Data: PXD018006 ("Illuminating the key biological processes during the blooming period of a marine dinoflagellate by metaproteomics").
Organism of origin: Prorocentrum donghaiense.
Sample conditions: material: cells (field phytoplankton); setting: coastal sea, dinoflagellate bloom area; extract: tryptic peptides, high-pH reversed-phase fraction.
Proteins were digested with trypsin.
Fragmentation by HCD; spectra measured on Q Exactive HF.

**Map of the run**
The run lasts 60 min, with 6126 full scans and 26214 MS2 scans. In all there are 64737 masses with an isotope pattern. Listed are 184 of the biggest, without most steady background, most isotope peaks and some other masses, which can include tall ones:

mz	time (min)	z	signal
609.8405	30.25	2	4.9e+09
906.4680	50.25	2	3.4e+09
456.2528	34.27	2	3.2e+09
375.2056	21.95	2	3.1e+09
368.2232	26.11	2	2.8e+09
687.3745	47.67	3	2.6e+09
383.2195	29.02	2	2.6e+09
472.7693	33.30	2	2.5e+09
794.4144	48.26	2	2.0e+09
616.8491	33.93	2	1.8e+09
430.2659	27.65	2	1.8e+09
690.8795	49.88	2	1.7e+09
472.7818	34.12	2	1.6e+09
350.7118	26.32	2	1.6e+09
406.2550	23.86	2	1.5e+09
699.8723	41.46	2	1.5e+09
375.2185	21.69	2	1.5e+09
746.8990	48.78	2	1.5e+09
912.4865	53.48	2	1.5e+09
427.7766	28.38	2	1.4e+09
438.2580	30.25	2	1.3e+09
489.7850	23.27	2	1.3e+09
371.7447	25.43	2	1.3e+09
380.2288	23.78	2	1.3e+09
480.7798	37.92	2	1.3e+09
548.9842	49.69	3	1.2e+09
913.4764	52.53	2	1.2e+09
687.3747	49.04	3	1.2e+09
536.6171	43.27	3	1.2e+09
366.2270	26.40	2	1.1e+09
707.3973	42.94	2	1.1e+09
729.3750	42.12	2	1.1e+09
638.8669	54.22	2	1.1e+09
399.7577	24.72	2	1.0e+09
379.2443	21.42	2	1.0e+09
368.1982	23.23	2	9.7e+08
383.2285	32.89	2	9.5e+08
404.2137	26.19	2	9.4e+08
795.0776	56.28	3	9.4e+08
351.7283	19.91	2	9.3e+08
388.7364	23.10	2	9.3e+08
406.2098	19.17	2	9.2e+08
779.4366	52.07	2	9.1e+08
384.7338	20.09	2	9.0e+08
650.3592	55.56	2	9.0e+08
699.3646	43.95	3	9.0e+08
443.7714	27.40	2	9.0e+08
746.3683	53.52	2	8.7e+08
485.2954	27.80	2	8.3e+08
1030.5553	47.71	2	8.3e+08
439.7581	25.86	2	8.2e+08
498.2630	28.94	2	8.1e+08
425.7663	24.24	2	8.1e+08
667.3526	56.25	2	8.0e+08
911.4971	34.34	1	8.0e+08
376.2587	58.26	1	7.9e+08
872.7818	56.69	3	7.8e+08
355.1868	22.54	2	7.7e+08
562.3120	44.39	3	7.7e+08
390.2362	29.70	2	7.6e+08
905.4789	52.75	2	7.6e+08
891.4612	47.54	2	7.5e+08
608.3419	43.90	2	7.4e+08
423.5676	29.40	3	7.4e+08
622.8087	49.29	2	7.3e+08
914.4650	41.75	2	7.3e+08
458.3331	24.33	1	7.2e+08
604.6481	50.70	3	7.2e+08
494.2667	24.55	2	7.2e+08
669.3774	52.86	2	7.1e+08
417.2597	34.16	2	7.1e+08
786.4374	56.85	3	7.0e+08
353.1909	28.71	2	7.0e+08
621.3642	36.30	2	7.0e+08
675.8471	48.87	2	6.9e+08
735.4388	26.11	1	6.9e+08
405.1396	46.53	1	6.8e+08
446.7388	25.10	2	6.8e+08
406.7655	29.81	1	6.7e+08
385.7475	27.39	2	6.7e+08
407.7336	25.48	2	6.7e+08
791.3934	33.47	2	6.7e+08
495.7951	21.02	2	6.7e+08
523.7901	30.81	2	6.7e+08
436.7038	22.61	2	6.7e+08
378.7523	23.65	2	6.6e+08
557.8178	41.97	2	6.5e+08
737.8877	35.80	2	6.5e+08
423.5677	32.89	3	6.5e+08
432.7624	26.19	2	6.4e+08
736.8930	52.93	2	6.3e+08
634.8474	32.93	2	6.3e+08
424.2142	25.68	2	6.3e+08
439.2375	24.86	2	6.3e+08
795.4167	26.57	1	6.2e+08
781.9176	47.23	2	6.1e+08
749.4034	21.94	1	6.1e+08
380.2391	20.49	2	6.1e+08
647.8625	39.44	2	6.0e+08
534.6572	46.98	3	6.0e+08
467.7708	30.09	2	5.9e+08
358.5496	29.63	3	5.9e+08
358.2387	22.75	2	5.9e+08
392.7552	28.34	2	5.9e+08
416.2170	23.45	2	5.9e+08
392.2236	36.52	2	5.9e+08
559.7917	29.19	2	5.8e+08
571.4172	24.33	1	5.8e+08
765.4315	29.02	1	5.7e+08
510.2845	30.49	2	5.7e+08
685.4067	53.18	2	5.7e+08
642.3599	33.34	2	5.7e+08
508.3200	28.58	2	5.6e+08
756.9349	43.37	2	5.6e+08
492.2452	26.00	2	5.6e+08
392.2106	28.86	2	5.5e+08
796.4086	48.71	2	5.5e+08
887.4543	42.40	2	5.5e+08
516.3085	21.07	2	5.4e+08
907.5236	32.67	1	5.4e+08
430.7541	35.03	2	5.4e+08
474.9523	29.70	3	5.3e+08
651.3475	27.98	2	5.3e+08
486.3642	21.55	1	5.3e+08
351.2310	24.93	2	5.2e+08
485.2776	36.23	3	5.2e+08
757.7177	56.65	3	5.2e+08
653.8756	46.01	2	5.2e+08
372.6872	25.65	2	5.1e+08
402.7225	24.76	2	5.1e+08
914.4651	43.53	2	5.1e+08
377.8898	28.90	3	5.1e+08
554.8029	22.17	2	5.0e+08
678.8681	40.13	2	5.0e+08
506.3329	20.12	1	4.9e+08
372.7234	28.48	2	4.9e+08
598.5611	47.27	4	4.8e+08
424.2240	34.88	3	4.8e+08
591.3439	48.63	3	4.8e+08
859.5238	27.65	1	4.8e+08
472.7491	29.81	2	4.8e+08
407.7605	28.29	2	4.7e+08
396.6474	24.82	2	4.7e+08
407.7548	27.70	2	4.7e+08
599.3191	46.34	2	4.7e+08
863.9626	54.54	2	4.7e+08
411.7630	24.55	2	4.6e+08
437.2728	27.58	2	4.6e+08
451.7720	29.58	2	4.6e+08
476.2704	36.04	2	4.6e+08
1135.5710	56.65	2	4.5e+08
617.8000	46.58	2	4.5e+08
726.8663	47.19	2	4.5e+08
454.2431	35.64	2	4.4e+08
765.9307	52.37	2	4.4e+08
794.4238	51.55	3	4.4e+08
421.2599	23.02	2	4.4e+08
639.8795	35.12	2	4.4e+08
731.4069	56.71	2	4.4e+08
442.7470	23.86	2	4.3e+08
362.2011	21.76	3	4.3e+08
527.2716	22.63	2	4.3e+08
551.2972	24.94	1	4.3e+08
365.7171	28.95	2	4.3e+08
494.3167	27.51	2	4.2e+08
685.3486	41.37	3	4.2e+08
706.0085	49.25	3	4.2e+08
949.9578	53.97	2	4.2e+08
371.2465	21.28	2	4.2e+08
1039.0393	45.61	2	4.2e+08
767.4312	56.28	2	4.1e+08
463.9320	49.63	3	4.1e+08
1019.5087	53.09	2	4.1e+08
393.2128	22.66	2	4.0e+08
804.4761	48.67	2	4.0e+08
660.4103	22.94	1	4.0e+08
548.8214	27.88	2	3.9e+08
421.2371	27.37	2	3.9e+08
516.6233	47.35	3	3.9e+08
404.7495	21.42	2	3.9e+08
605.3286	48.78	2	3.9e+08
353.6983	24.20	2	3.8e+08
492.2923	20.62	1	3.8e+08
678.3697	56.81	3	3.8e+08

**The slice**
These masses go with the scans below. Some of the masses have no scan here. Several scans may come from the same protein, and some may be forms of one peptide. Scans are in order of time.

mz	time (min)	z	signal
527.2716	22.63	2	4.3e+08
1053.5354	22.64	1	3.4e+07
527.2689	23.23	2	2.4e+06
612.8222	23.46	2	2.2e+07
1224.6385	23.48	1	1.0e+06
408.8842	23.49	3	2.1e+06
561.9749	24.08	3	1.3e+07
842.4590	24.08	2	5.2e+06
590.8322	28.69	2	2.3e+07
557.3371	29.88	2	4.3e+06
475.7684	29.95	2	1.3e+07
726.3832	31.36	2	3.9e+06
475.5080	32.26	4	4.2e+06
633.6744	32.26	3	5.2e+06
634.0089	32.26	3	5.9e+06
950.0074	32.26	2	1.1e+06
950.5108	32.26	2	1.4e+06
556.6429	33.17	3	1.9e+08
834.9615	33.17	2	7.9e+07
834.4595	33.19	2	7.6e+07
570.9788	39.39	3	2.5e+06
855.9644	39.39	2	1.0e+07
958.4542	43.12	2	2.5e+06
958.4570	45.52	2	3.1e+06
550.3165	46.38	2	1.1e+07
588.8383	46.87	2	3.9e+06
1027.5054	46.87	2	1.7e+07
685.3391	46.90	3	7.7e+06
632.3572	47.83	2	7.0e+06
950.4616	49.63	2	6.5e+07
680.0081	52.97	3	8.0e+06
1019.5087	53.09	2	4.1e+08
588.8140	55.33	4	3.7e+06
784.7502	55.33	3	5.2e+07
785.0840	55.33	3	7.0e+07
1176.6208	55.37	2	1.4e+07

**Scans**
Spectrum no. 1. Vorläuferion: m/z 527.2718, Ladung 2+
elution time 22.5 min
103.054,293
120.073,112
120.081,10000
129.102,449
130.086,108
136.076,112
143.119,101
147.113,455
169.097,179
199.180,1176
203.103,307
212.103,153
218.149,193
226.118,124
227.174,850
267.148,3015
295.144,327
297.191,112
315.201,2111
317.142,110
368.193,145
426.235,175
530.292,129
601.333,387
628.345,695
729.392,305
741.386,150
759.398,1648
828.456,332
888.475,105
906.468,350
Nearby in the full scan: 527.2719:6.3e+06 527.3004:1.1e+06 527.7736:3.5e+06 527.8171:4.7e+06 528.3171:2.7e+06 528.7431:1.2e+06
Putative peptide: FFGTASQPAK
Chance of being right: 99%
From: 60S ribosomal protein L3 (PCOR1329_LOCUS8019, A0ABN9Q1V9, Prorocentrum cordatum)
Fragment assignments:
120.081	imm(F)
267.148	a2
315.201	y3
759.398	y8
147.113	y1
129.102	y1-H2O
601.333	y6
906.468	y9
295.144	b2
218.149	y2
169.097	PA internal
426.235	y4-NH3
741.386	y8-H2O
530.292	y5
226.118	QP internal
297.191	y3-H2O
317.142	GTAS internal
130.086	y1-NH3

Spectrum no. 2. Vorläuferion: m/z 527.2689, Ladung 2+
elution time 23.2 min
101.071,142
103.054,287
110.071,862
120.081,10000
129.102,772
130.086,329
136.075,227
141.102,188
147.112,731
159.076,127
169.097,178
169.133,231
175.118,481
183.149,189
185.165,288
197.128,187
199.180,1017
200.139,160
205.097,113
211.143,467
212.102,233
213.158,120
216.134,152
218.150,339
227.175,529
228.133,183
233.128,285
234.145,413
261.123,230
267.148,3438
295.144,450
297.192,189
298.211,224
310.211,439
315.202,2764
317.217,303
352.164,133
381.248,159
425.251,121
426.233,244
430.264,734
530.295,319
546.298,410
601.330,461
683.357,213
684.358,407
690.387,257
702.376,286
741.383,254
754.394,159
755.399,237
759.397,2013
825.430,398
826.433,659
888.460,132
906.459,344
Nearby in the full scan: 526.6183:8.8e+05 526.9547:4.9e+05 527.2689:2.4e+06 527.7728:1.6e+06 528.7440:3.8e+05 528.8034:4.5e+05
Same precursor as scan 1. The peaks in common include scan 1's b2, y1, y2, y3, y5, y6, y8 and y9.
Putative peptide: FFGTASQPAK
Chance of being right: 90%
From: 60S ribosomal protein L3 (PCOR1329_LOCUS8019, A0ABN9Q1V9, Prorocentrum cordatum)
Fragment assignments:
120.081	imm(F)
267.148	a2
315.202	y3
759.397	y8
129.102	y1-H2O
147.112	y1
601.330	y6
295.144	b2
906.459	y9
218.150	y2
130.086	y1-NH3
530.295	y5
702.376	y7
741.383	y8-H2O
426.233	y4-NH3
297.192	y3-H2O
141.102	PA-CO internal
169.097	PA internal
200.139	y2-H2O
101.071	imm(Q)
352.164	b3
888.460	y9-H2O
159.076	GT internal
425.251	y4-H2O
205.097	FG internal

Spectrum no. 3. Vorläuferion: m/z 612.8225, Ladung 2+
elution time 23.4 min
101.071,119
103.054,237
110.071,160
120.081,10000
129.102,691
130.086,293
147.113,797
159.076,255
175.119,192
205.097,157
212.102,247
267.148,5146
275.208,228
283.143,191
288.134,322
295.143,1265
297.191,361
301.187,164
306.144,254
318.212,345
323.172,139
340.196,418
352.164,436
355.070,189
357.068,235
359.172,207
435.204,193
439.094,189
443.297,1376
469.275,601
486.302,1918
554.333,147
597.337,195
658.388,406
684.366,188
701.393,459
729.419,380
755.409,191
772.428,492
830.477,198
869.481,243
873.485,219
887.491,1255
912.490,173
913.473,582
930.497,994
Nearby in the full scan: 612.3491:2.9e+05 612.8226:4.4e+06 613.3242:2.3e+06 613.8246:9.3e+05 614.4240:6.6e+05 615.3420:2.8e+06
Compared with scan 1, the neutral mass is about 171.10 Da heavier. Recurring here: that scan's b2 and y1. Shifted by that mass: that scan's y3 to 486.302 (y4 here), y5 to 701.393 (y6 here), y6 to 772.428 (y7 here), y8 to 930.497 (y9 here).
Putative peptide: FFGTASQPAK(+43.01)K
Chance of being right: 90%
From: 60S ribosomal protein L3 (PCOR1329_LOCUS8019, A0ABN9Q1V9, Prorocentrum cordatum)
Fragment assignments:
120.081	imm(F)
267.148	a2
486.302	y4
295.143	b2
930.497	y9
147.113	y1
129.102	y1-H2O
469.275	y4-NH3
913.473	y9-NH3
772.428	y7
701.393	y6
352.164	b3
340.196	PAK(+43.01) internal
318.212	y2
288.134	FGT-H2O internal
130.086	y1-NH3
159.076	GT internal
306.144	FGT internal
597.337	y5-NH3
435.204	b4-H2O
755.409	y7-NH3
684.366	y6-NH3
912.490	y9-H2O
301.187	y2-NH3
205.097	FG internal
101.071	imm(Q)

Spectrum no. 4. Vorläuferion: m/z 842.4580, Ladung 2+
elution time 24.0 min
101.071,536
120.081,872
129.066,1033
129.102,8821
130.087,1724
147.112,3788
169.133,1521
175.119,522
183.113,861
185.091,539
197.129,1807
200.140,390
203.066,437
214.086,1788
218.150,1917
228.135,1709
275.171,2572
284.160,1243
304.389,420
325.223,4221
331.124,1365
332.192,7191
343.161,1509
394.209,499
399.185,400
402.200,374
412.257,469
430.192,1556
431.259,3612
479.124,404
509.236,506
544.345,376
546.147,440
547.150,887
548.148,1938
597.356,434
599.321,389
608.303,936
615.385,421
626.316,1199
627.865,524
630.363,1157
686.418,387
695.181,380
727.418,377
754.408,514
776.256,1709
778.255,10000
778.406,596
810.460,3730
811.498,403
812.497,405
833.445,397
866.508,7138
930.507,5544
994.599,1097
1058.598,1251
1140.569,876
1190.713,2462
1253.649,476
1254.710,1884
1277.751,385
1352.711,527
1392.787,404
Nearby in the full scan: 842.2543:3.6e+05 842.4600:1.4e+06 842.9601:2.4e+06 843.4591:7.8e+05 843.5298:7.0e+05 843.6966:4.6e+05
Putative peptide: GAVDSPVKPM(+15.99)AAIVGGAK
Chance of being right: 99%
From: Phosphoglycerate kinase (PCOR1329_LOCUS10514, A0ABN9QEV2, Prorocentrum cordatum)
Fragment assignments:
129.102	y1-H2O
332.192	y4
866.508	y10-CH4SO
930.507	y10
325.223	PVK internal
147.112	y1
810.460	p-CH4SO++
431.259	y5
275.171	y3
218.150	y2
1254.710	y13
197.129	PV internal
130.087	y1-NH3
228.135	b3
430.192	b5
169.133	PV-CO internal
343.161	b4
1058.598	y11
284.160	SPV internal
626.316	b7
994.599	y11-CH4SO
129.066	b2
608.303	b7-H2O
1140.569	b12
185.091	SP internal
101.071	a2
1352.711	b14
627.865	y13++
754.408	b8
509.236	b6-H2O
1253.649	b13
412.257	SPVK internal
203.066	DS internal
615.385	y7
1392.787	y15-CH4SO
399.185	VDSP internal
833.445	y9
200.140	a3
599.321	PM(+15.99)AAIV internal
686.418	y8
1277.751	y14-CH4SO
544.345	y6
402.200	a5

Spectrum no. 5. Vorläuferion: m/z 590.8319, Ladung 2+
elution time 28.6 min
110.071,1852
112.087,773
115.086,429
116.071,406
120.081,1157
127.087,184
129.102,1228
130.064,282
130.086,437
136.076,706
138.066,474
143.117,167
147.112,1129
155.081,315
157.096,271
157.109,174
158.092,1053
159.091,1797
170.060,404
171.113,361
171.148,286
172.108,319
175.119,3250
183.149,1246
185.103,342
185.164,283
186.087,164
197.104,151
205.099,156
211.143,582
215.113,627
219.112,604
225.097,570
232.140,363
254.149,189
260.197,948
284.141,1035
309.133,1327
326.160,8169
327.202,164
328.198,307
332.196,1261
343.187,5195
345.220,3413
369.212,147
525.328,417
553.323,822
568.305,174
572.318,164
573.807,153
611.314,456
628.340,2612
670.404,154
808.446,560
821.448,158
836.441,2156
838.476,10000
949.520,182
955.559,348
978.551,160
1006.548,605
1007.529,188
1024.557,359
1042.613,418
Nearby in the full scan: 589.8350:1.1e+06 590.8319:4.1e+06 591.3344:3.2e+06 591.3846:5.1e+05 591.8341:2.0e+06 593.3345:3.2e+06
Putative peptide: no reliable match

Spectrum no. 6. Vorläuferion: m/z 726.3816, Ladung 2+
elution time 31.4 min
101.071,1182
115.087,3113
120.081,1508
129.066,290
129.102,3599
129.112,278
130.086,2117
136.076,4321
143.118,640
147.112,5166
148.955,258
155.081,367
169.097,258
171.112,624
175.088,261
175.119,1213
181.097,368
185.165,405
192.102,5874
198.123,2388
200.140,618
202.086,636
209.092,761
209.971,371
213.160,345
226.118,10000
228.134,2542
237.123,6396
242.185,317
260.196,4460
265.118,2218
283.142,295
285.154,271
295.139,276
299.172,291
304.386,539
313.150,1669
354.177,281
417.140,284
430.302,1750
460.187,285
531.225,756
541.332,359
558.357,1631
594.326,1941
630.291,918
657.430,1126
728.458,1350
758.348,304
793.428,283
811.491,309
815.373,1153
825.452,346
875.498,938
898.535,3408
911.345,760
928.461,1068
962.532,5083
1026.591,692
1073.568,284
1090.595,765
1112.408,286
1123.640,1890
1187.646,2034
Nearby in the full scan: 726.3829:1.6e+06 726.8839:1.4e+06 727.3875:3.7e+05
Putative peptide: YTPQSMSVQGILK
Chance of being right: 99%
From: Cilia- and flagella-associated protein 206 (PCOR1329_LOCUS70294, A0ABN9WSZ1, Prorocentrum cordatum)
Fragment assignments:
226.118	PQ internal
237.123	a2
147.112	y1
962.532	y9
260.196	y2
136.076	imm(Y)
129.102	y1-H2O
228.134	VQ internal
198.123	PQ-CO internal
265.118	b2
130.086	y1-NH3
1187.646	y11
594.326	y11++
430.302	y4
313.150	PQS internal
558.357	y5
101.071	imm(Q)
657.430	y6
875.498	y8
630.291	PQSMSV internal
1090.595	y10
531.225	PQSMS internal
143.118	GI-CO internal
171.112	GI internal
200.140	VQ-CO internal
541.332	y5-NH3
242.185	y2-H2O
299.172	QGI internal
1073.568	y10-NH3
295.139	PQS-H2O internal
285.154	VQG internal

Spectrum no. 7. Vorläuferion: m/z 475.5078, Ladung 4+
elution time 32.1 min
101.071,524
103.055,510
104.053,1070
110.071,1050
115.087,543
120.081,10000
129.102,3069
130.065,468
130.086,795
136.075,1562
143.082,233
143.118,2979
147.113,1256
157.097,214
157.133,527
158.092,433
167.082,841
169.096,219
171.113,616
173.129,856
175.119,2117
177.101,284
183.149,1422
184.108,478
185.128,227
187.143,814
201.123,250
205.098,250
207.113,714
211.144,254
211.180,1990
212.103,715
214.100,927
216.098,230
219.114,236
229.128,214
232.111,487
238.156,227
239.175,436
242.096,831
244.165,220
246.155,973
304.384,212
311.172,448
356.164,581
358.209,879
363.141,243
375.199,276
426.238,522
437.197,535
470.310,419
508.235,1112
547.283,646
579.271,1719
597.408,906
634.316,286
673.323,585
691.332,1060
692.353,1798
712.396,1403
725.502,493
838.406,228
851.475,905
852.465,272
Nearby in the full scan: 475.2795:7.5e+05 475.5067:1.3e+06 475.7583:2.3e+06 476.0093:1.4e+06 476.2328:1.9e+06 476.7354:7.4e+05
Putative peptide: KAGSTHLGVPIFGSATEAR
Chance of being right: 99%
From: CoA-binding domain-containing protein (PCOR1329_LOCUS10561, A0ABN9QFB8, Prorocentrum cordatum)
Fragment assignments:
120.081	b3-H2O++
175.119	y1
712.396	b15++
691.332	y7
110.071	imm(H)
246.155	y2
851.475	b9
547.283	y5
673.323	y7-H2O
426.238	b9++
158.092	y1-NH3
634.316	y6
375.199	y3
216.098	AGS internal
838.406	y8
229.128	y2-NH3

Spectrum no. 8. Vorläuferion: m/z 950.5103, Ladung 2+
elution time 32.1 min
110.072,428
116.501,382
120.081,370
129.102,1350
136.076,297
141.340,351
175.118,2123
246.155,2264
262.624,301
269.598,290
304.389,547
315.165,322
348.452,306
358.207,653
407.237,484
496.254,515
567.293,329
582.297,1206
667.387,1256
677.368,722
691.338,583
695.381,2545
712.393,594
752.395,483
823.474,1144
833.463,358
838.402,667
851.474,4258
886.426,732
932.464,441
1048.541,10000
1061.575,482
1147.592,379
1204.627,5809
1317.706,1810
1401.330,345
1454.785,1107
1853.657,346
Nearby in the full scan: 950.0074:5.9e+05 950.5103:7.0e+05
Putative peptide: KAGSTHLGVPIFGSATEAR with an M+1 precursor
Chance of being right: 99%
From: CoA-binding domain-containing protein (PCOR1329_LOCUS10561, A0ABN9QFB8, Prorocentrum cordatum)
Fragment assignments:
1048.541	y10
1204.627	y12
851.474	b9
695.381	b7
246.155	y2
175.118	y1
1317.706	y13
667.387	a7
582.297	b6
823.474	a9
1454.785	y14
677.368	b7-H2O
838.402	y8
712.393	b15++
691.338	y7
407.237	HLGV internal
752.395	b8
110.072	imm(H)
1147.592	y11
120.081	imm(F)
833.463	b9-H2O

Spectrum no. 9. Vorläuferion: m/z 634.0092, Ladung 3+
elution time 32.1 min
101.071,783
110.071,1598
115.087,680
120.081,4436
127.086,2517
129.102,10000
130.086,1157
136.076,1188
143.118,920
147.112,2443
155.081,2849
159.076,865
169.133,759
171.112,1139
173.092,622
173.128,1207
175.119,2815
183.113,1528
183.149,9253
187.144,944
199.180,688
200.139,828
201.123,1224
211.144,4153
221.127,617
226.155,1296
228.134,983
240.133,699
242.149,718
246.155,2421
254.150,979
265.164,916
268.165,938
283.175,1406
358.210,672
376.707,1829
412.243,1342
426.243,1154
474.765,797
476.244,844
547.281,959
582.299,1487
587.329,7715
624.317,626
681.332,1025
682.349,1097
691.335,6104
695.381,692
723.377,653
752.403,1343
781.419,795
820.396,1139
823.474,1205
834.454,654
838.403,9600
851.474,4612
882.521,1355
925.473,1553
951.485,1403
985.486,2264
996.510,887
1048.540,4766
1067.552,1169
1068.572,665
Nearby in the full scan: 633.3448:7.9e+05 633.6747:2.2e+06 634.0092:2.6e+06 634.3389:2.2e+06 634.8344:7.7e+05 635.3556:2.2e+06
Putative peptide: KAGSTHLGVPIFGSATEAR with an M+1 precursor
Chance of being right: 99%
From: CoA-binding domain-containing protein (PCOR1329_LOCUS10561, A0ABN9QFB8, Prorocentrum cordatum)
Fragment assignments:
838.403	y8
183.149	PI-CO internal
691.335	y7
1048.540	y10
851.474	b9
120.081	b3-H2O++
211.144	PI internal
155.081	AT-H2O internal
175.119	y1
246.155	y2
376.707	b8++
110.071	imm(H)
183.113	b2-NH3
582.299	b6
951.485	y9
752.403	b8
823.474	a9
426.243	b9++
171.112	LG internal
820.396	y8-H2O
254.150	GVP internal
547.281	y5
143.118	LG-CO internal
159.076	SA internal
476.244	y4
200.139	b2
474.765	b10++
240.133	b3-NH3
695.381	b7
358.210	PIF internal
173.092	AT internal

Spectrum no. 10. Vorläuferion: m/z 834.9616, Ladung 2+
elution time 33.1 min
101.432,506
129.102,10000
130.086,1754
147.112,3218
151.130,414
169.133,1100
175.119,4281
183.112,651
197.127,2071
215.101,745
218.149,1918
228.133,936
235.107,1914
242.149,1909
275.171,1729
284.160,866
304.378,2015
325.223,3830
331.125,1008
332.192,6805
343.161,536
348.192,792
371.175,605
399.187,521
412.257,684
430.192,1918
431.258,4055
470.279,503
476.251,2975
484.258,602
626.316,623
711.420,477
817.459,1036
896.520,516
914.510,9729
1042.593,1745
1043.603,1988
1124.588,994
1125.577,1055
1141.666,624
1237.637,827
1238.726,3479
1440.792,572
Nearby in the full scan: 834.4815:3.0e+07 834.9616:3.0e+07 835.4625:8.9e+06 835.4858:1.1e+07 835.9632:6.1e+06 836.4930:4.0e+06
Putative peptide: GAVDSPVKPMAAIVGGAK with an M+1 precursor
Chance of being right: 99%
From: Phosphoglycerate kinase (PCOR1329_LOCUS10514, A0ABN9QEV2, Prorocentrum cordatum)
Fragment assignments:
129.102	y1-H2O
914.510	y10
332.192	y4
431.258	y5
325.223	PVK internal
1238.726	y13
147.112	y1
197.127	PV internal
1043.603	y11 13C
218.149	y2
430.192	b5
130.086	y1-NH3
1042.593	y11
275.171	y3
169.133	PV-CO internal
817.459	y9
1124.588	b12
228.133	b3
284.160	SPV internal
215.101	VD internal
412.257	SPVK internal
1141.666	y12
626.316	b7
371.175	PMAA internal
484.258	PMAAI internal
1440.792	y15
343.161	b4
399.187	VDSP internal

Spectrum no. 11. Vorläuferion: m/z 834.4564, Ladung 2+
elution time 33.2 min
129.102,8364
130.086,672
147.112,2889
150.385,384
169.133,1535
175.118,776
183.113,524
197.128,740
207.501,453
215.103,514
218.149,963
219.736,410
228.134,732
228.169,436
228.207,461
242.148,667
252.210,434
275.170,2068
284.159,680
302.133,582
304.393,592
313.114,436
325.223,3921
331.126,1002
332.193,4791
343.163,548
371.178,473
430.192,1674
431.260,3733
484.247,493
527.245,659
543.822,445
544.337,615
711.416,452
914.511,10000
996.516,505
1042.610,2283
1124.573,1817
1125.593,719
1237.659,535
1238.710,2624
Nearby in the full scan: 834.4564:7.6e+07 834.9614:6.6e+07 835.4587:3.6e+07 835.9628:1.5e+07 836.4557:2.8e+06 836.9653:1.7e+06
Relative to scan 4, the neutral mass is about 16.00 Da lighter. The peaks in common include scan 4's b3, b4, b5, y1, y2, y3, y4 and y5. Shifted by that mass: that scan's b12 to 1124.573, b13 to 1237.659, y10 to 914.511, y11 to 1042.610.
Putative peptide: GAVDSPVKPMAAIVGGAK
Chance of being right: 90%
From: Phosphoglycerate kinase (PCOR1329_LOCUS10514, A0ABN9QEV2, Prorocentrum cordatum)
Fragment assignments:
914.511	y10
129.102	y1-H2O
332.193	y4
325.223	PVK internal
431.260	y5
147.112	y1
1042.610	y11
275.170	y3
1124.573	b12
430.192	b5
169.133	PV-CO internal
218.149	y2
197.128	PV internal
228.134	b3
284.159	SPV internal
130.086	y1-NH3
527.245	b6
302.133	VDS internal
343.163	b4
1237.659	b13
215.103	VD internal
228.169	VK internal

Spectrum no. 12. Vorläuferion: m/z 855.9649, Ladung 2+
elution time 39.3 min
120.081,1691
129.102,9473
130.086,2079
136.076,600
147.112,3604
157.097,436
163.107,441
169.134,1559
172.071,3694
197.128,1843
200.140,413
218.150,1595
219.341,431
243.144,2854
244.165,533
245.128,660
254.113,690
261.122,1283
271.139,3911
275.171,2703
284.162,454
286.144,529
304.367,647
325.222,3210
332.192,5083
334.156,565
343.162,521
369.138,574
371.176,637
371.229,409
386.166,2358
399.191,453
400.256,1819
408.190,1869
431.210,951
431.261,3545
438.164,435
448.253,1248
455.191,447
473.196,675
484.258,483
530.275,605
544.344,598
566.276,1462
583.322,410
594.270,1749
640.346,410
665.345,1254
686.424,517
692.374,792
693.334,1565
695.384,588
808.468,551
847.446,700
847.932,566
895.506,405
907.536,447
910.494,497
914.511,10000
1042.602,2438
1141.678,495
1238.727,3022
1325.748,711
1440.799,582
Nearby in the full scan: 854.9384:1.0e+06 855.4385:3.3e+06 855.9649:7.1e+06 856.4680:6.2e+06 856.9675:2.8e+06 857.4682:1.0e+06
Relative to scan 11, the neutral mass is about 43.02 Da heavier. The peaks in common include scan 11's y1, y2, y3, y4, y5, y10 and y11.
Putative peptide: (+43.01)-GAVDSPVKPMAAIVGGAK
Chance of being right: 90%
From: Phosphoglycerate kinase (PCOR1329_LOCUS10514, A0ABN9QEV2, Prorocentrum cordatum)
Fragment assignments:
914.511	y10
129.102	y1-H2O
332.192	y4
271.139	b3
172.071	b2
147.112	y1
431.261	y5
325.222	PVK internal
1238.727	y13
243.144	a3
275.171	y3
1042.602	y11
386.166	b4
130.086	y1-NH3
197.128	PV internal
218.150	y2
169.134	PV-CO internal
1325.748	y14
847.446	p-NH3++
473.196	b5
371.176	PMAA internal
544.344	y6
1440.799	y15
686.424	y8
1141.678	y12
484.258	PMAAI internal
284.162	SPV internal
455.191	b5-H2O
157.097	VG internal
200.140	y2-H2O
583.322	PMAAIV internal

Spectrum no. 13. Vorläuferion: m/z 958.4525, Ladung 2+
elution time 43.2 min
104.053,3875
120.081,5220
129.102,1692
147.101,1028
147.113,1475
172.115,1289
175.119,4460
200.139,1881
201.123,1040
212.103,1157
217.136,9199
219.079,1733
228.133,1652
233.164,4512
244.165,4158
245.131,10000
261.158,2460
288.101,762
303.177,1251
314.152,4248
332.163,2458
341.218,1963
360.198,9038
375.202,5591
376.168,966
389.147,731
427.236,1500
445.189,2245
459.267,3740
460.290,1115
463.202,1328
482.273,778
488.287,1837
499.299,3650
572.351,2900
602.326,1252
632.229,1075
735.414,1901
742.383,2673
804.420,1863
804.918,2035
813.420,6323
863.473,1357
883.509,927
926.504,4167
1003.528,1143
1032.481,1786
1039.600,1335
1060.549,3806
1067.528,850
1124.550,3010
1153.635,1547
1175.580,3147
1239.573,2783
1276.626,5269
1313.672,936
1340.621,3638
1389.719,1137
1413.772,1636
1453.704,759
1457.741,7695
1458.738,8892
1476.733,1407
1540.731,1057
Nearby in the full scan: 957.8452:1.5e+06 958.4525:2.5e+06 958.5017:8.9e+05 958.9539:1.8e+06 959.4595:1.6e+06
Putative peptide: no peptide assigned

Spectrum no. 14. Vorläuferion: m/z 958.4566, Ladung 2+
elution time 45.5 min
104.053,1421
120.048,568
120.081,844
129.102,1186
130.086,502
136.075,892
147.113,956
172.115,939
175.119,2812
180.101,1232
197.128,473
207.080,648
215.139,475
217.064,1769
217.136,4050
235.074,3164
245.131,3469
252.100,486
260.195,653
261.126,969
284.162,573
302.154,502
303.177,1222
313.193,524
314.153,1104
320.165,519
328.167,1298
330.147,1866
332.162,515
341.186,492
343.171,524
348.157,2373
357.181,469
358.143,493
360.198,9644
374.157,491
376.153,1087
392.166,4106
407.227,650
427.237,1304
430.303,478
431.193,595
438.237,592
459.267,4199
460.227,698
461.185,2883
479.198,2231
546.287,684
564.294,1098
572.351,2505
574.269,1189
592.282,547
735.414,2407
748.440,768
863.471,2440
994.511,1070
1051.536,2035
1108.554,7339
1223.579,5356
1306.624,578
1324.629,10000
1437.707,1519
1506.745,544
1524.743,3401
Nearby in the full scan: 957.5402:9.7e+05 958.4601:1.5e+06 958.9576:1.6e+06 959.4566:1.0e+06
Putative peptide: unidentified

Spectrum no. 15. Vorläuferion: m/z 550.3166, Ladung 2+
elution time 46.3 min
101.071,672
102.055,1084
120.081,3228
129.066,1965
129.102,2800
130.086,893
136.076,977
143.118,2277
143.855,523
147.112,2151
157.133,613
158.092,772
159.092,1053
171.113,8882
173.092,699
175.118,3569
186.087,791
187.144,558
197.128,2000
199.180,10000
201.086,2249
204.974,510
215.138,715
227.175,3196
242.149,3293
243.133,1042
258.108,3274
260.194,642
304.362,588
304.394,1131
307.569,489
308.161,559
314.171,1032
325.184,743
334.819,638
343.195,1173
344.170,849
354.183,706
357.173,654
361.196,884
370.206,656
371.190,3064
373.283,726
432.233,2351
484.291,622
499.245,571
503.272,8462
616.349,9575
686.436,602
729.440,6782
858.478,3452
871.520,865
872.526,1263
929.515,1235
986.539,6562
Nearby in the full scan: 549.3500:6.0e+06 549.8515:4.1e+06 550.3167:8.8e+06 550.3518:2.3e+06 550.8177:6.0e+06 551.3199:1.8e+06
Putative peptide: unidentified

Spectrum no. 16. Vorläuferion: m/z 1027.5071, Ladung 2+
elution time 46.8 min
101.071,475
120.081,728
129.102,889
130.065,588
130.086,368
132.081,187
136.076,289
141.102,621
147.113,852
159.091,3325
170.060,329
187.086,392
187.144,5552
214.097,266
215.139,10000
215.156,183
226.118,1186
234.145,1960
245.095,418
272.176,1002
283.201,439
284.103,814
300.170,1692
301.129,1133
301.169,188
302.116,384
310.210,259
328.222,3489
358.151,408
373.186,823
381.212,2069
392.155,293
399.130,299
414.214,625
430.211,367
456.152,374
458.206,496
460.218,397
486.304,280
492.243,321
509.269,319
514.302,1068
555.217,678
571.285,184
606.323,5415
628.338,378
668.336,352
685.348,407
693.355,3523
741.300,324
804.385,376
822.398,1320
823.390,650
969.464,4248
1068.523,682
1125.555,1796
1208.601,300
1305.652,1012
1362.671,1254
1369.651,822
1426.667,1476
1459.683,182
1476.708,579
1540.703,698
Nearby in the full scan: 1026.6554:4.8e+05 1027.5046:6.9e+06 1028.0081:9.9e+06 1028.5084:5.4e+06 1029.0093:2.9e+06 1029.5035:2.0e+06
Putative peptide: TIIWNGPM(+15.99)GVFESPQFSK
Chance of being right: 99%
From: Phosphoglycerate kinase (PCOR1329_LOCUS10514, A0ABN9QEV2, Prorocentrum cordatum)
Fragment assignments:
215.139	b2
187.144	a2
606.323	y5
969.464	y8
693.355	y6
328.222	b3
159.091	imm(W)
381.212	y3
234.145	y2
1125.555	y10
300.170	IW internal
1426.667	y13
822.398	y7
1362.671	y13-CH4SO
226.118	PQ internal
301.129	WN internal
514.302	b4
1305.652	y12-CH4SO
272.176	IW-CO internal
129.102	y1-H2O
147.113	y1
373.186	PQF internal
1369.651	y12
120.081	imm(F)
1540.703	y14
414.214	IWN internal
1476.708	y14-CH4SO
101.071	imm(Q)
245.095	PM(+15.99) internal
358.151	WNG internal
460.218	SPQF internal
302.116	GPM(+15.99) internal
628.338	b5
804.385	y7-H2O
130.086	y1-NH3
668.336	b6-NH3
492.243	y4-NH3
509.269	y4
486.304	a4
310.210	b3-H2O

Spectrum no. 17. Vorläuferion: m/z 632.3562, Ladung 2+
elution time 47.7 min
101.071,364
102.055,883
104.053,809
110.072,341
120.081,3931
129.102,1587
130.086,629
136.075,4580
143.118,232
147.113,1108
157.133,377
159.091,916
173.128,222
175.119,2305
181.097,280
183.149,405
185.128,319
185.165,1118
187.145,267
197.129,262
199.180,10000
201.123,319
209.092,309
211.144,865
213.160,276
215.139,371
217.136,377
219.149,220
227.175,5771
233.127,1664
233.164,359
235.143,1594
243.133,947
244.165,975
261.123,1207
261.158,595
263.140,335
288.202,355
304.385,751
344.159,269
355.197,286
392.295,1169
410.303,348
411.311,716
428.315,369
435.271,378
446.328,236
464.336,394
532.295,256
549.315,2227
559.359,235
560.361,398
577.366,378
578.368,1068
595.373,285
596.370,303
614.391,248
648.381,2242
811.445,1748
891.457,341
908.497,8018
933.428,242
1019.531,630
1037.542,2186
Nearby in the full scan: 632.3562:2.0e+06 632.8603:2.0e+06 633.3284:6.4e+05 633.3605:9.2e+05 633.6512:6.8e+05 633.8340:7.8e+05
Putative peptide: LLEPYVNFLR
Chance of being right: 99%
From: Acyltransferase 3 domain-containing protein (PCOR1329_LOCUS4975, A0ABN9PQ63, Prorocentrum cordatum)
Fragment assignments:
199.180	a2
908.497	y7
227.175	b2
136.075	imm(Y)
120.081	imm(F)
175.119	y1
648.381	y5
549.315	y4
1037.542	y8
811.445	y6
233.127	PY-CO internal
235.143	YV-CO internal
261.123	PY internal
243.133	LE internal
102.055	imm(E)
1019.531	y8-H2O
261.158	FL internal
435.271	y3
215.139	LE-CO internal
233.164	FL-CO internal
288.202	y2
263.140	YV internal

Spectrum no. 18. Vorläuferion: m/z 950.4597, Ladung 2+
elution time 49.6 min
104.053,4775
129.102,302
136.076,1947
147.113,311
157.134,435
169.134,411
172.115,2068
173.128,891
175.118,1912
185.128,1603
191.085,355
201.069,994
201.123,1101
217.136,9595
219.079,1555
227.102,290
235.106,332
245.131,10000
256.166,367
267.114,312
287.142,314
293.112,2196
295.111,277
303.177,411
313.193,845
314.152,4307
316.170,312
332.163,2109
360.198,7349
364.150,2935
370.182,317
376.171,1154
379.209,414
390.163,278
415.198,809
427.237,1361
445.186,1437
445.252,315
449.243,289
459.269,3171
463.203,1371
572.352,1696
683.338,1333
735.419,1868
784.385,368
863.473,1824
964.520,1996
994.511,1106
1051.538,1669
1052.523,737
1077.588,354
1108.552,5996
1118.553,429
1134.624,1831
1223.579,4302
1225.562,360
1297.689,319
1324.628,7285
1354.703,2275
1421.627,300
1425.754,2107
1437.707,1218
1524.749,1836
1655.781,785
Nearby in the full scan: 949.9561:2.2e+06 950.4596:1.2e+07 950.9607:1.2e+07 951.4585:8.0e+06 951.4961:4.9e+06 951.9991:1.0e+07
Putative peptide: no confident match

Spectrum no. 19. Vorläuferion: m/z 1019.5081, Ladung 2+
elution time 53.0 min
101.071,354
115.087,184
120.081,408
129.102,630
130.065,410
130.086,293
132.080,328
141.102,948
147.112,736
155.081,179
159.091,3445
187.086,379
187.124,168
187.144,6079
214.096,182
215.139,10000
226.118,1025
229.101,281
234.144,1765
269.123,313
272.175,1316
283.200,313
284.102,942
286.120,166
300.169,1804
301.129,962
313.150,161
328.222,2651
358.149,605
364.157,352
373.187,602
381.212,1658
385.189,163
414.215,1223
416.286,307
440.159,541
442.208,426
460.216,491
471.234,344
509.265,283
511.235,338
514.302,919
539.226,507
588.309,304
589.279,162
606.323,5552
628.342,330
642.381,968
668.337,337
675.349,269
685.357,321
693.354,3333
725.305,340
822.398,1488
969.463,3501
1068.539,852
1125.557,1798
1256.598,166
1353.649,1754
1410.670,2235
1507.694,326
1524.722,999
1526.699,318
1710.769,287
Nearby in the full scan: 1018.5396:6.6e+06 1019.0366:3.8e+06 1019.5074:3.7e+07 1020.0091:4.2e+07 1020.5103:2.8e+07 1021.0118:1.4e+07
Compared with scan 16, the neutral mass is about 16.00 Da lighter. Shared peaks include that scan's y2, y3, y4, y5, y6, y7, y8 and y10. Moved by the same mass: scan 16's y12 to 1353.649, y13 to 1410.670, y14 to 1524.722.
Putative peptide: TIIWNGPMGVFESPQFSK
Chance of being right: 99%
From: Phosphoglycerate kinase (PCOR1329_LOCUS10514, A0ABN9QEV2, Prorocentrum cordatum)
Fragment assignments:
215.139	b2
187.144	a2
606.323	y5
969.463	y8
159.091	imm(W)
693.354	y6
328.222	b3
1410.670	y13
300.169	IW internal
1125.557	y10
234.144	y2
1353.649	y12
381.212	y3
822.398	y7
272.175	IW-CO internal
414.215	IWN internal
226.118	PQ internal
1524.722	y14
301.129	WN internal
514.302	b4
1068.539	y9
147.112	y1
129.102	y1-H2O
358.149	WNG internal
373.187	PQF internal
460.216	SPQF internal
120.081	imm(F)
101.071	imm(Q)
471.234	IWNG internal
668.337	b6-NH3
628.342	b5
1507.694	y14-NH3
269.123	NGP internal
588.309	y5-H2O
130.086	y1-NH3
509.265	y4
229.101	PM internal
675.349	y6-H2O
155.081	GP internal
286.120	GPM internal
1256.598	y11
385.189	PMGV internal
313.150	SPQ internal

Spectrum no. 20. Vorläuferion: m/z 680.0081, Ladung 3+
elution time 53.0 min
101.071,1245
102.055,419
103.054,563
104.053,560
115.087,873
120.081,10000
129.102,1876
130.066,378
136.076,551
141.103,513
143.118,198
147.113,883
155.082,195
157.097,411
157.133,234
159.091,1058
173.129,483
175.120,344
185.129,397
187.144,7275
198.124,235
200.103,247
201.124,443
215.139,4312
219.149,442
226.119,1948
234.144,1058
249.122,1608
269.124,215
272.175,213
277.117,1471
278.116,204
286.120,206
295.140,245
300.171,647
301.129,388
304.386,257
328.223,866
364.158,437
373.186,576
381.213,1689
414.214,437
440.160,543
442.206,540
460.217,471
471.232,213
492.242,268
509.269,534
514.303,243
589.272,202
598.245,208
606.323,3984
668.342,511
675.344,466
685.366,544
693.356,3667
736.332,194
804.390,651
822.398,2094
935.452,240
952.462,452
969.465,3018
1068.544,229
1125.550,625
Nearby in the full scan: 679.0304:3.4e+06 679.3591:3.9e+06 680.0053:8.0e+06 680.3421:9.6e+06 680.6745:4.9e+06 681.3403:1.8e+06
The same neutral mass as scan 19, in a different charge state and at about the same time. Recurring here: that scan's y3, y4, y5, y6, y7, y8, y9 and y10.
Putative peptide: TIIWNGPMGVFESPQFSK
Chance of being right: 99%
From: Phosphoglycerate kinase (PCOR1329_LOCUS10514, A0ABN9QEV2, Prorocentrum cordatum)
Fragment assignments:
120.081	imm(F)
187.144	a2
215.139	b2
606.323	y5
693.356	y6
969.465	y8
822.398	y7
226.119	PQ internal
129.102	y1-H2O
381.213	y3
249.122	FE-CO internal
277.117	FE internal
101.071	imm(Q)
159.091	imm(W)
234.144	y2
147.113	y1
328.223	b3
804.390	y7-H2O
300.171	IW internal
1125.550	y10
373.186	PQF internal
104.053	imm(M)
685.366	b6
509.269	y4
668.342	b6-NH3
460.217	SPQF internal
675.344	y6-H2O
952.462	b9-H2O
414.214	IWN internal
102.055	imm(E)
157.097	GV internal
301.129	WN internal
492.242	y4-NH3
514.303	b4
198.124	PQ-CO internal
1068.544	y9
269.124	NGP internal
471.232	IWNG internal
272.175	IW-CO internal
286.120	GPM internal
155.082	GP internal

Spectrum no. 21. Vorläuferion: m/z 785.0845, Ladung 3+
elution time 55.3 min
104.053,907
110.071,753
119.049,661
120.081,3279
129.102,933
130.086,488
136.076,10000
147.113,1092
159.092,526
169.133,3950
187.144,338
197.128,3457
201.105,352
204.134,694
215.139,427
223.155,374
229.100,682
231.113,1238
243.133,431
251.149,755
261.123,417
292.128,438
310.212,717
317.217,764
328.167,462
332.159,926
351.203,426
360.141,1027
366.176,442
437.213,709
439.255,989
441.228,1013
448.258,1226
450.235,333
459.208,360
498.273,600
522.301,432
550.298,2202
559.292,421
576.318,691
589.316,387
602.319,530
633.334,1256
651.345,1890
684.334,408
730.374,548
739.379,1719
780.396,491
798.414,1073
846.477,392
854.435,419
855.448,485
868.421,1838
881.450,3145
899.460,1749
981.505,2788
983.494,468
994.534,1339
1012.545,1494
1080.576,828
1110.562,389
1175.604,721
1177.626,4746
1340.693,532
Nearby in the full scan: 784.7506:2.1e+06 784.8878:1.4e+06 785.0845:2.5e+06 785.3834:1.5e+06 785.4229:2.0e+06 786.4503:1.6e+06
Putative peptide: HLDALTFTLYPVIEYQMGLK with an M+1 precursor
Chance of being right: 99%
From: FAD/NAD(P)-binding domain-containing protein (PCOR1329_LOCUS43370, A0ABN9TXZ2, Prorocentrum cordatum)
Fragment assignments:
136.076	imm(Y)
1177.626	y10
169.133	PV-CO internal
197.128	PV internal
120.081	imm(F)
881.450	b8-H2O
981.505	y8
550.298	b5
651.345	b6
868.421	y7
899.460	b8
739.379	y6
1012.545	b9
994.534	b9-H2O
633.334	b6-H2O
448.258	y4
147.113	y1
798.414	b7
441.228	b8-H2O++
439.255	PVIE internal
129.102	y1-H2O
104.053	imm(M)
1080.576	y9
317.217	y3
251.149	b2
110.071	imm(H)
1175.604	b10
310.212	PVI internal
437.213	b4
576.318	y5
730.374	PVIEYQ internal
1340.693	y11
602.319	PVIEY internal
780.396	b7-H2O
130.086	y1-NH3
366.176	b3
292.128	YQ internal
522.301	a5
243.133	IE internal
215.139	LT internal
559.292	y5-NH3
261.123	YP internal
589.316	y10++
223.155	a2
187.144	LT-CO internal
450.235	b8++

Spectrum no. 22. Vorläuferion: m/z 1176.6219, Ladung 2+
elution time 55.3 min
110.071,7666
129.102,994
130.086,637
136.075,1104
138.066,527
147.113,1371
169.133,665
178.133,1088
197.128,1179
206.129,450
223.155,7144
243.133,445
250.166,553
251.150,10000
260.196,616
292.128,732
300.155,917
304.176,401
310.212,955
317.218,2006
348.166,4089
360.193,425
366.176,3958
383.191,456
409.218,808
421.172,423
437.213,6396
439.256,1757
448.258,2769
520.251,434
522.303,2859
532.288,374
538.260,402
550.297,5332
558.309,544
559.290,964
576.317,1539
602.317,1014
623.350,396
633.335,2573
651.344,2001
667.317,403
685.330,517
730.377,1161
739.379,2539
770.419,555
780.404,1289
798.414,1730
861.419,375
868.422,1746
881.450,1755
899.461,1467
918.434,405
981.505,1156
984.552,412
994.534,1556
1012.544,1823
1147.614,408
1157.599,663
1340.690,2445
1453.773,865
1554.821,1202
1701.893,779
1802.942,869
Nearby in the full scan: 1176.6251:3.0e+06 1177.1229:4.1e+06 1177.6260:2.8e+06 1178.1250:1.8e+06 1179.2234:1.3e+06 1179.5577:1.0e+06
Putative peptide: HLDALTFTLYPVIEYQMGLK
Chance of being right: 99%
From: FAD/NAD(P)-binding domain-containing protein (PCOR1329_LOCUS43370, A0ABN9TXZ2, Prorocentrum cordatum)
Fragment assignments:
251.150	b2
110.071	imm(H)
223.155	a2
437.213	b4
550.297	b5
348.166	b3-H2O
366.176	b3
522.303	a5
448.258	y4
633.335	b6-H2O
739.379	y6
1340.690	y11
317.218	y3
651.344	b6
1012.544	b9
439.256	PVIE internal
881.450	b8-H2O
868.422	y7
798.414	b7
994.534	b9-H2O
576.317	y5
899.461	b8
147.113	y1
780.404	b7-H2O
1554.821	y13
197.128	PV internal
730.377	PVIEYQ internal
981.505	y8
136.075	imm(Y)
602.317	PVIEY internal
129.102	y1-H2O
559.290	y5-NH3
310.212	PVI internal
300.155	LDA internal
1802.942	y15
1453.773	y12
409.218	a4
1701.893	y14
292.128	YQ internal
169.133	PV-CO internal
1157.599	b10-H2O
130.086	y1-NH3
260.196	y2
770.419	a7
243.133	IE internal
360.193	YPV internal
421.172	EYQ internal
984.552	a9
623.350	a6
532.288	b5-H2O

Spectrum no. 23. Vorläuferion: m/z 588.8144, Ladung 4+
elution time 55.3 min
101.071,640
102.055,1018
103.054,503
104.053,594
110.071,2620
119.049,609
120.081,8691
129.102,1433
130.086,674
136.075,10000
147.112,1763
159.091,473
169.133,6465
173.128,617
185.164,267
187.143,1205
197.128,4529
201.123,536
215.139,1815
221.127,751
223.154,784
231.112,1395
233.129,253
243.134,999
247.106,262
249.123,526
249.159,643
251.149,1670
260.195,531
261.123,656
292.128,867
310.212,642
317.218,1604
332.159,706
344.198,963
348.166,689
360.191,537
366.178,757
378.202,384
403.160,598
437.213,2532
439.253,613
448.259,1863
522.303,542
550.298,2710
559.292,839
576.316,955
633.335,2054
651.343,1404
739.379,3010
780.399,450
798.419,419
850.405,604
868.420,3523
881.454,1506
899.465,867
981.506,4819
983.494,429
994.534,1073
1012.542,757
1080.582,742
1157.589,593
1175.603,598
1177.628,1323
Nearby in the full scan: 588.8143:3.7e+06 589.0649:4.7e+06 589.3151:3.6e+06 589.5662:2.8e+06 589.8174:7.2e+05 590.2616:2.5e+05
Same neutral mass as scan 22, at another charge and at about the same time. Recurring here: scan 22's y1, y2, y3, y4, y5, y6, y7 and y8.
Putative peptide: HLDALTFTLYPVIEYQMGLK
Chance of being right: 99%
From: FAD/NAD(P)-binding domain-containing protein (PCOR1329_LOCUS43370, A0ABN9TXZ2, Prorocentrum cordatum)
Fragment assignments:
136.075	imm(Y)
120.081	imm(F)
169.133	PV-CO internal
981.506	y8
197.128	PV internal
868.420	y7
739.379	y6
550.298	b5
110.071	imm(H)
437.213	b4
633.335	b6-H2O
448.259	y4
215.139	LT internal
147.112	y1
251.149	b2
317.218	y3
881.454	b8-H2O
129.102	y1-H2O
651.343	b6
231.112	TF-H2O internal
1177.628	y10
187.143	LT-CO internal
994.534	b9-H2O
102.055	imm(E)
243.134	IE internal
576.316	y5
292.128	YQ internal
899.465	b8
559.292	y5-NH3
223.154	a2
366.178	b3
1012.542	b9
221.127	TF-CO internal
1080.582	y9
348.166	b3-H2O
130.086	y1-NH3
261.123	YP internal
310.212	PVI internal
101.071	imm(Q)
439.253	PVIE internal
850.405	y7-H2O
1175.603	b10
104.053	imm(M)
1157.589	b10-H2O
522.303	a5
360.191	YPV internal
260.195	y2
249.123	TF internal
780.399	b7-H2O
798.419	b7
378.202	TLY internal
233.129	YP-CO internal

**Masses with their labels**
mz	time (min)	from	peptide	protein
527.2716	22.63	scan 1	FFGTASQPAK	60S ribosomal protein L3 (A0ABN9Q1V9)
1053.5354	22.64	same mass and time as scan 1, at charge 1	FFGTASQPAK	60S ribosomal protein L3 (A0ABN9Q1V9)
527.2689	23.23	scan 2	FFGTASQPAK	60S ribosomal protein L3 (A0ABN9Q1V9)
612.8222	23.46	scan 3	FFGTASQPAK(+43.01)K	60S ribosomal protein L3 (A0ABN9Q1V9)
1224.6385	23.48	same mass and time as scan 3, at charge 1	FFGTASQPAK(+43.01)K	60S ribosomal protein L3 (A0ABN9Q1V9)
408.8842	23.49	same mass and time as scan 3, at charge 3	FFGTASQPAK(+43.01)K	60S ribosomal protein L3 (A0ABN9Q1V9)
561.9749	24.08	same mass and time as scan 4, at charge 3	GAVDSPVKPM(+15.99)AAIVGGAK	Phosphoglycerate kinase (A0ABN9QEV2)
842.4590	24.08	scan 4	GAVDSPVKPM(+15.99)AAIVGGAK	Phosphoglycerate kinase (A0ABN9QEV2)
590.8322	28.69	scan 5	unknown	-
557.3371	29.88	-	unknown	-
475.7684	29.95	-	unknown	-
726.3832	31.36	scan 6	YTPQSMSVQGILK	Cilia- and flagella-associated protein 206 (A0ABN9WSZ1)
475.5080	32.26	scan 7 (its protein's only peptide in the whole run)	KAGSTHLGVPIFGSATEAR	CoA-binding domain-containing protein (A0ABN9QFB8) (rests on one peptide)
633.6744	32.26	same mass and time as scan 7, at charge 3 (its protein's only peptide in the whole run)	KAGSTHLGVPIFGSATEAR	CoA-binding domain-containing protein (A0ABN9QFB8) (rests on one peptide)
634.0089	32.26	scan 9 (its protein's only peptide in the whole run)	KAGSTHLGVPIFGSATEAR with an M+1 precursor	CoA-binding domain-containing protein (A0ABN9QFB8) (rests on one peptide)
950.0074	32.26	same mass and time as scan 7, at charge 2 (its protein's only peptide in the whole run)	KAGSTHLGVPIFGSATEAR	CoA-binding domain-containing protein (A0ABN9QFB8) (rests on one peptide)
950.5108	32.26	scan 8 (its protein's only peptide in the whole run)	KAGSTHLGVPIFGSATEAR with an M+1 precursor	CoA-binding domain-containing protein (A0ABN9QFB8) (rests on one peptide)
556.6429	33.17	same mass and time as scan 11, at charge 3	GAVDSPVKPMAAIVGGAK	Phosphoglycerate kinase (A0ABN9QEV2)
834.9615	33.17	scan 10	GAVDSPVKPMAAIVGGAK with an M+1 precursor	Phosphoglycerate kinase (A0ABN9QEV2)
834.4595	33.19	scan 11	GAVDSPVKPMAAIVGGAK	Phosphoglycerate kinase (A0ABN9QEV2)
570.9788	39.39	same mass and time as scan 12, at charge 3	(+43.01)-GAVDSPVKPMAAIVGGAK	Phosphoglycerate kinase (A0ABN9QEV2)
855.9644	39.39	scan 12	(+43.01)-GAVDSPVKPMAAIVGGAK	Phosphoglycerate kinase (A0ABN9QEV2)
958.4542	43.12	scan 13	unknown	-
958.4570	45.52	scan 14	unknown	-
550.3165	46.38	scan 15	unknown	-
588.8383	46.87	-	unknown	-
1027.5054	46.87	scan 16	TIIWNGPM(+15.99)GVFESPQFSK	Phosphoglycerate kinase (A0ABN9QEV2)
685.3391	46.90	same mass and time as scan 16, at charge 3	TIIWNGPM(+15.99)GVFESPQFSK	Phosphoglycerate kinase (A0ABN9QEV2)
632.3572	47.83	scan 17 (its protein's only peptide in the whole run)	LLEPYVNFLR	Acyltransferase 3 domain-containing protein (A0ABN9PQ63) (rests on one peptide)
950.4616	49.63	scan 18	unknown	-
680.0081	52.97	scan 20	TIIWNGPMGVFESPQFSK	Phosphoglycerate kinase (A0ABN9QEV2)
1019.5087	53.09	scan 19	TIIWNGPMGVFESPQFSK	Phosphoglycerate kinase (A0ABN9QEV2)
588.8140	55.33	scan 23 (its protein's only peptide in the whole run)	HLDALTFTLYPVIEYQMGLK	FAD/NAD(P)-binding domain-containing protein (A0ABN9TXZ2) (rests on one peptide)
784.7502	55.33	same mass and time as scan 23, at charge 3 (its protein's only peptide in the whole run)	HLDALTFTLYPVIEYQMGLK	FAD/NAD(P)-binding domain-containing protein (A0ABN9TXZ2) (rests on one peptide)
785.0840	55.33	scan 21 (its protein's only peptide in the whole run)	HLDALTFTLYPVIEYQMGLK with an M+1 precursor	FAD/NAD(P)-binding domain-containing protein (A0ABN9TXZ2) (rests on one peptide)
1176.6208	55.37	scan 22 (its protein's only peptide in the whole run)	HLDALTFTLYPVIEYQMGLK	FAD/NAD(P)-binding domain-containing protein (A0ABN9TXZ2) (rests on one peptide)

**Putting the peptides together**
- Scans 1, 2 and 3: 2 peptides of 60S ribosomal protein L3 (PCOR1329_LOCUS8019, A0ABN9Q1V9, Prorocentrum cordatum). These scans cover residues 386-396 of its 410 residues.
- Scans 4, 10, 11, 12, 16, 19 and 20: 2 peptides of Phosphoglycerate kinase (PCOR1329_LOCUS10514, A0ABN9QEV2, Prorocentrum cordatum). These scans cover residues 21-38 and 156-173 of its 2367 residues.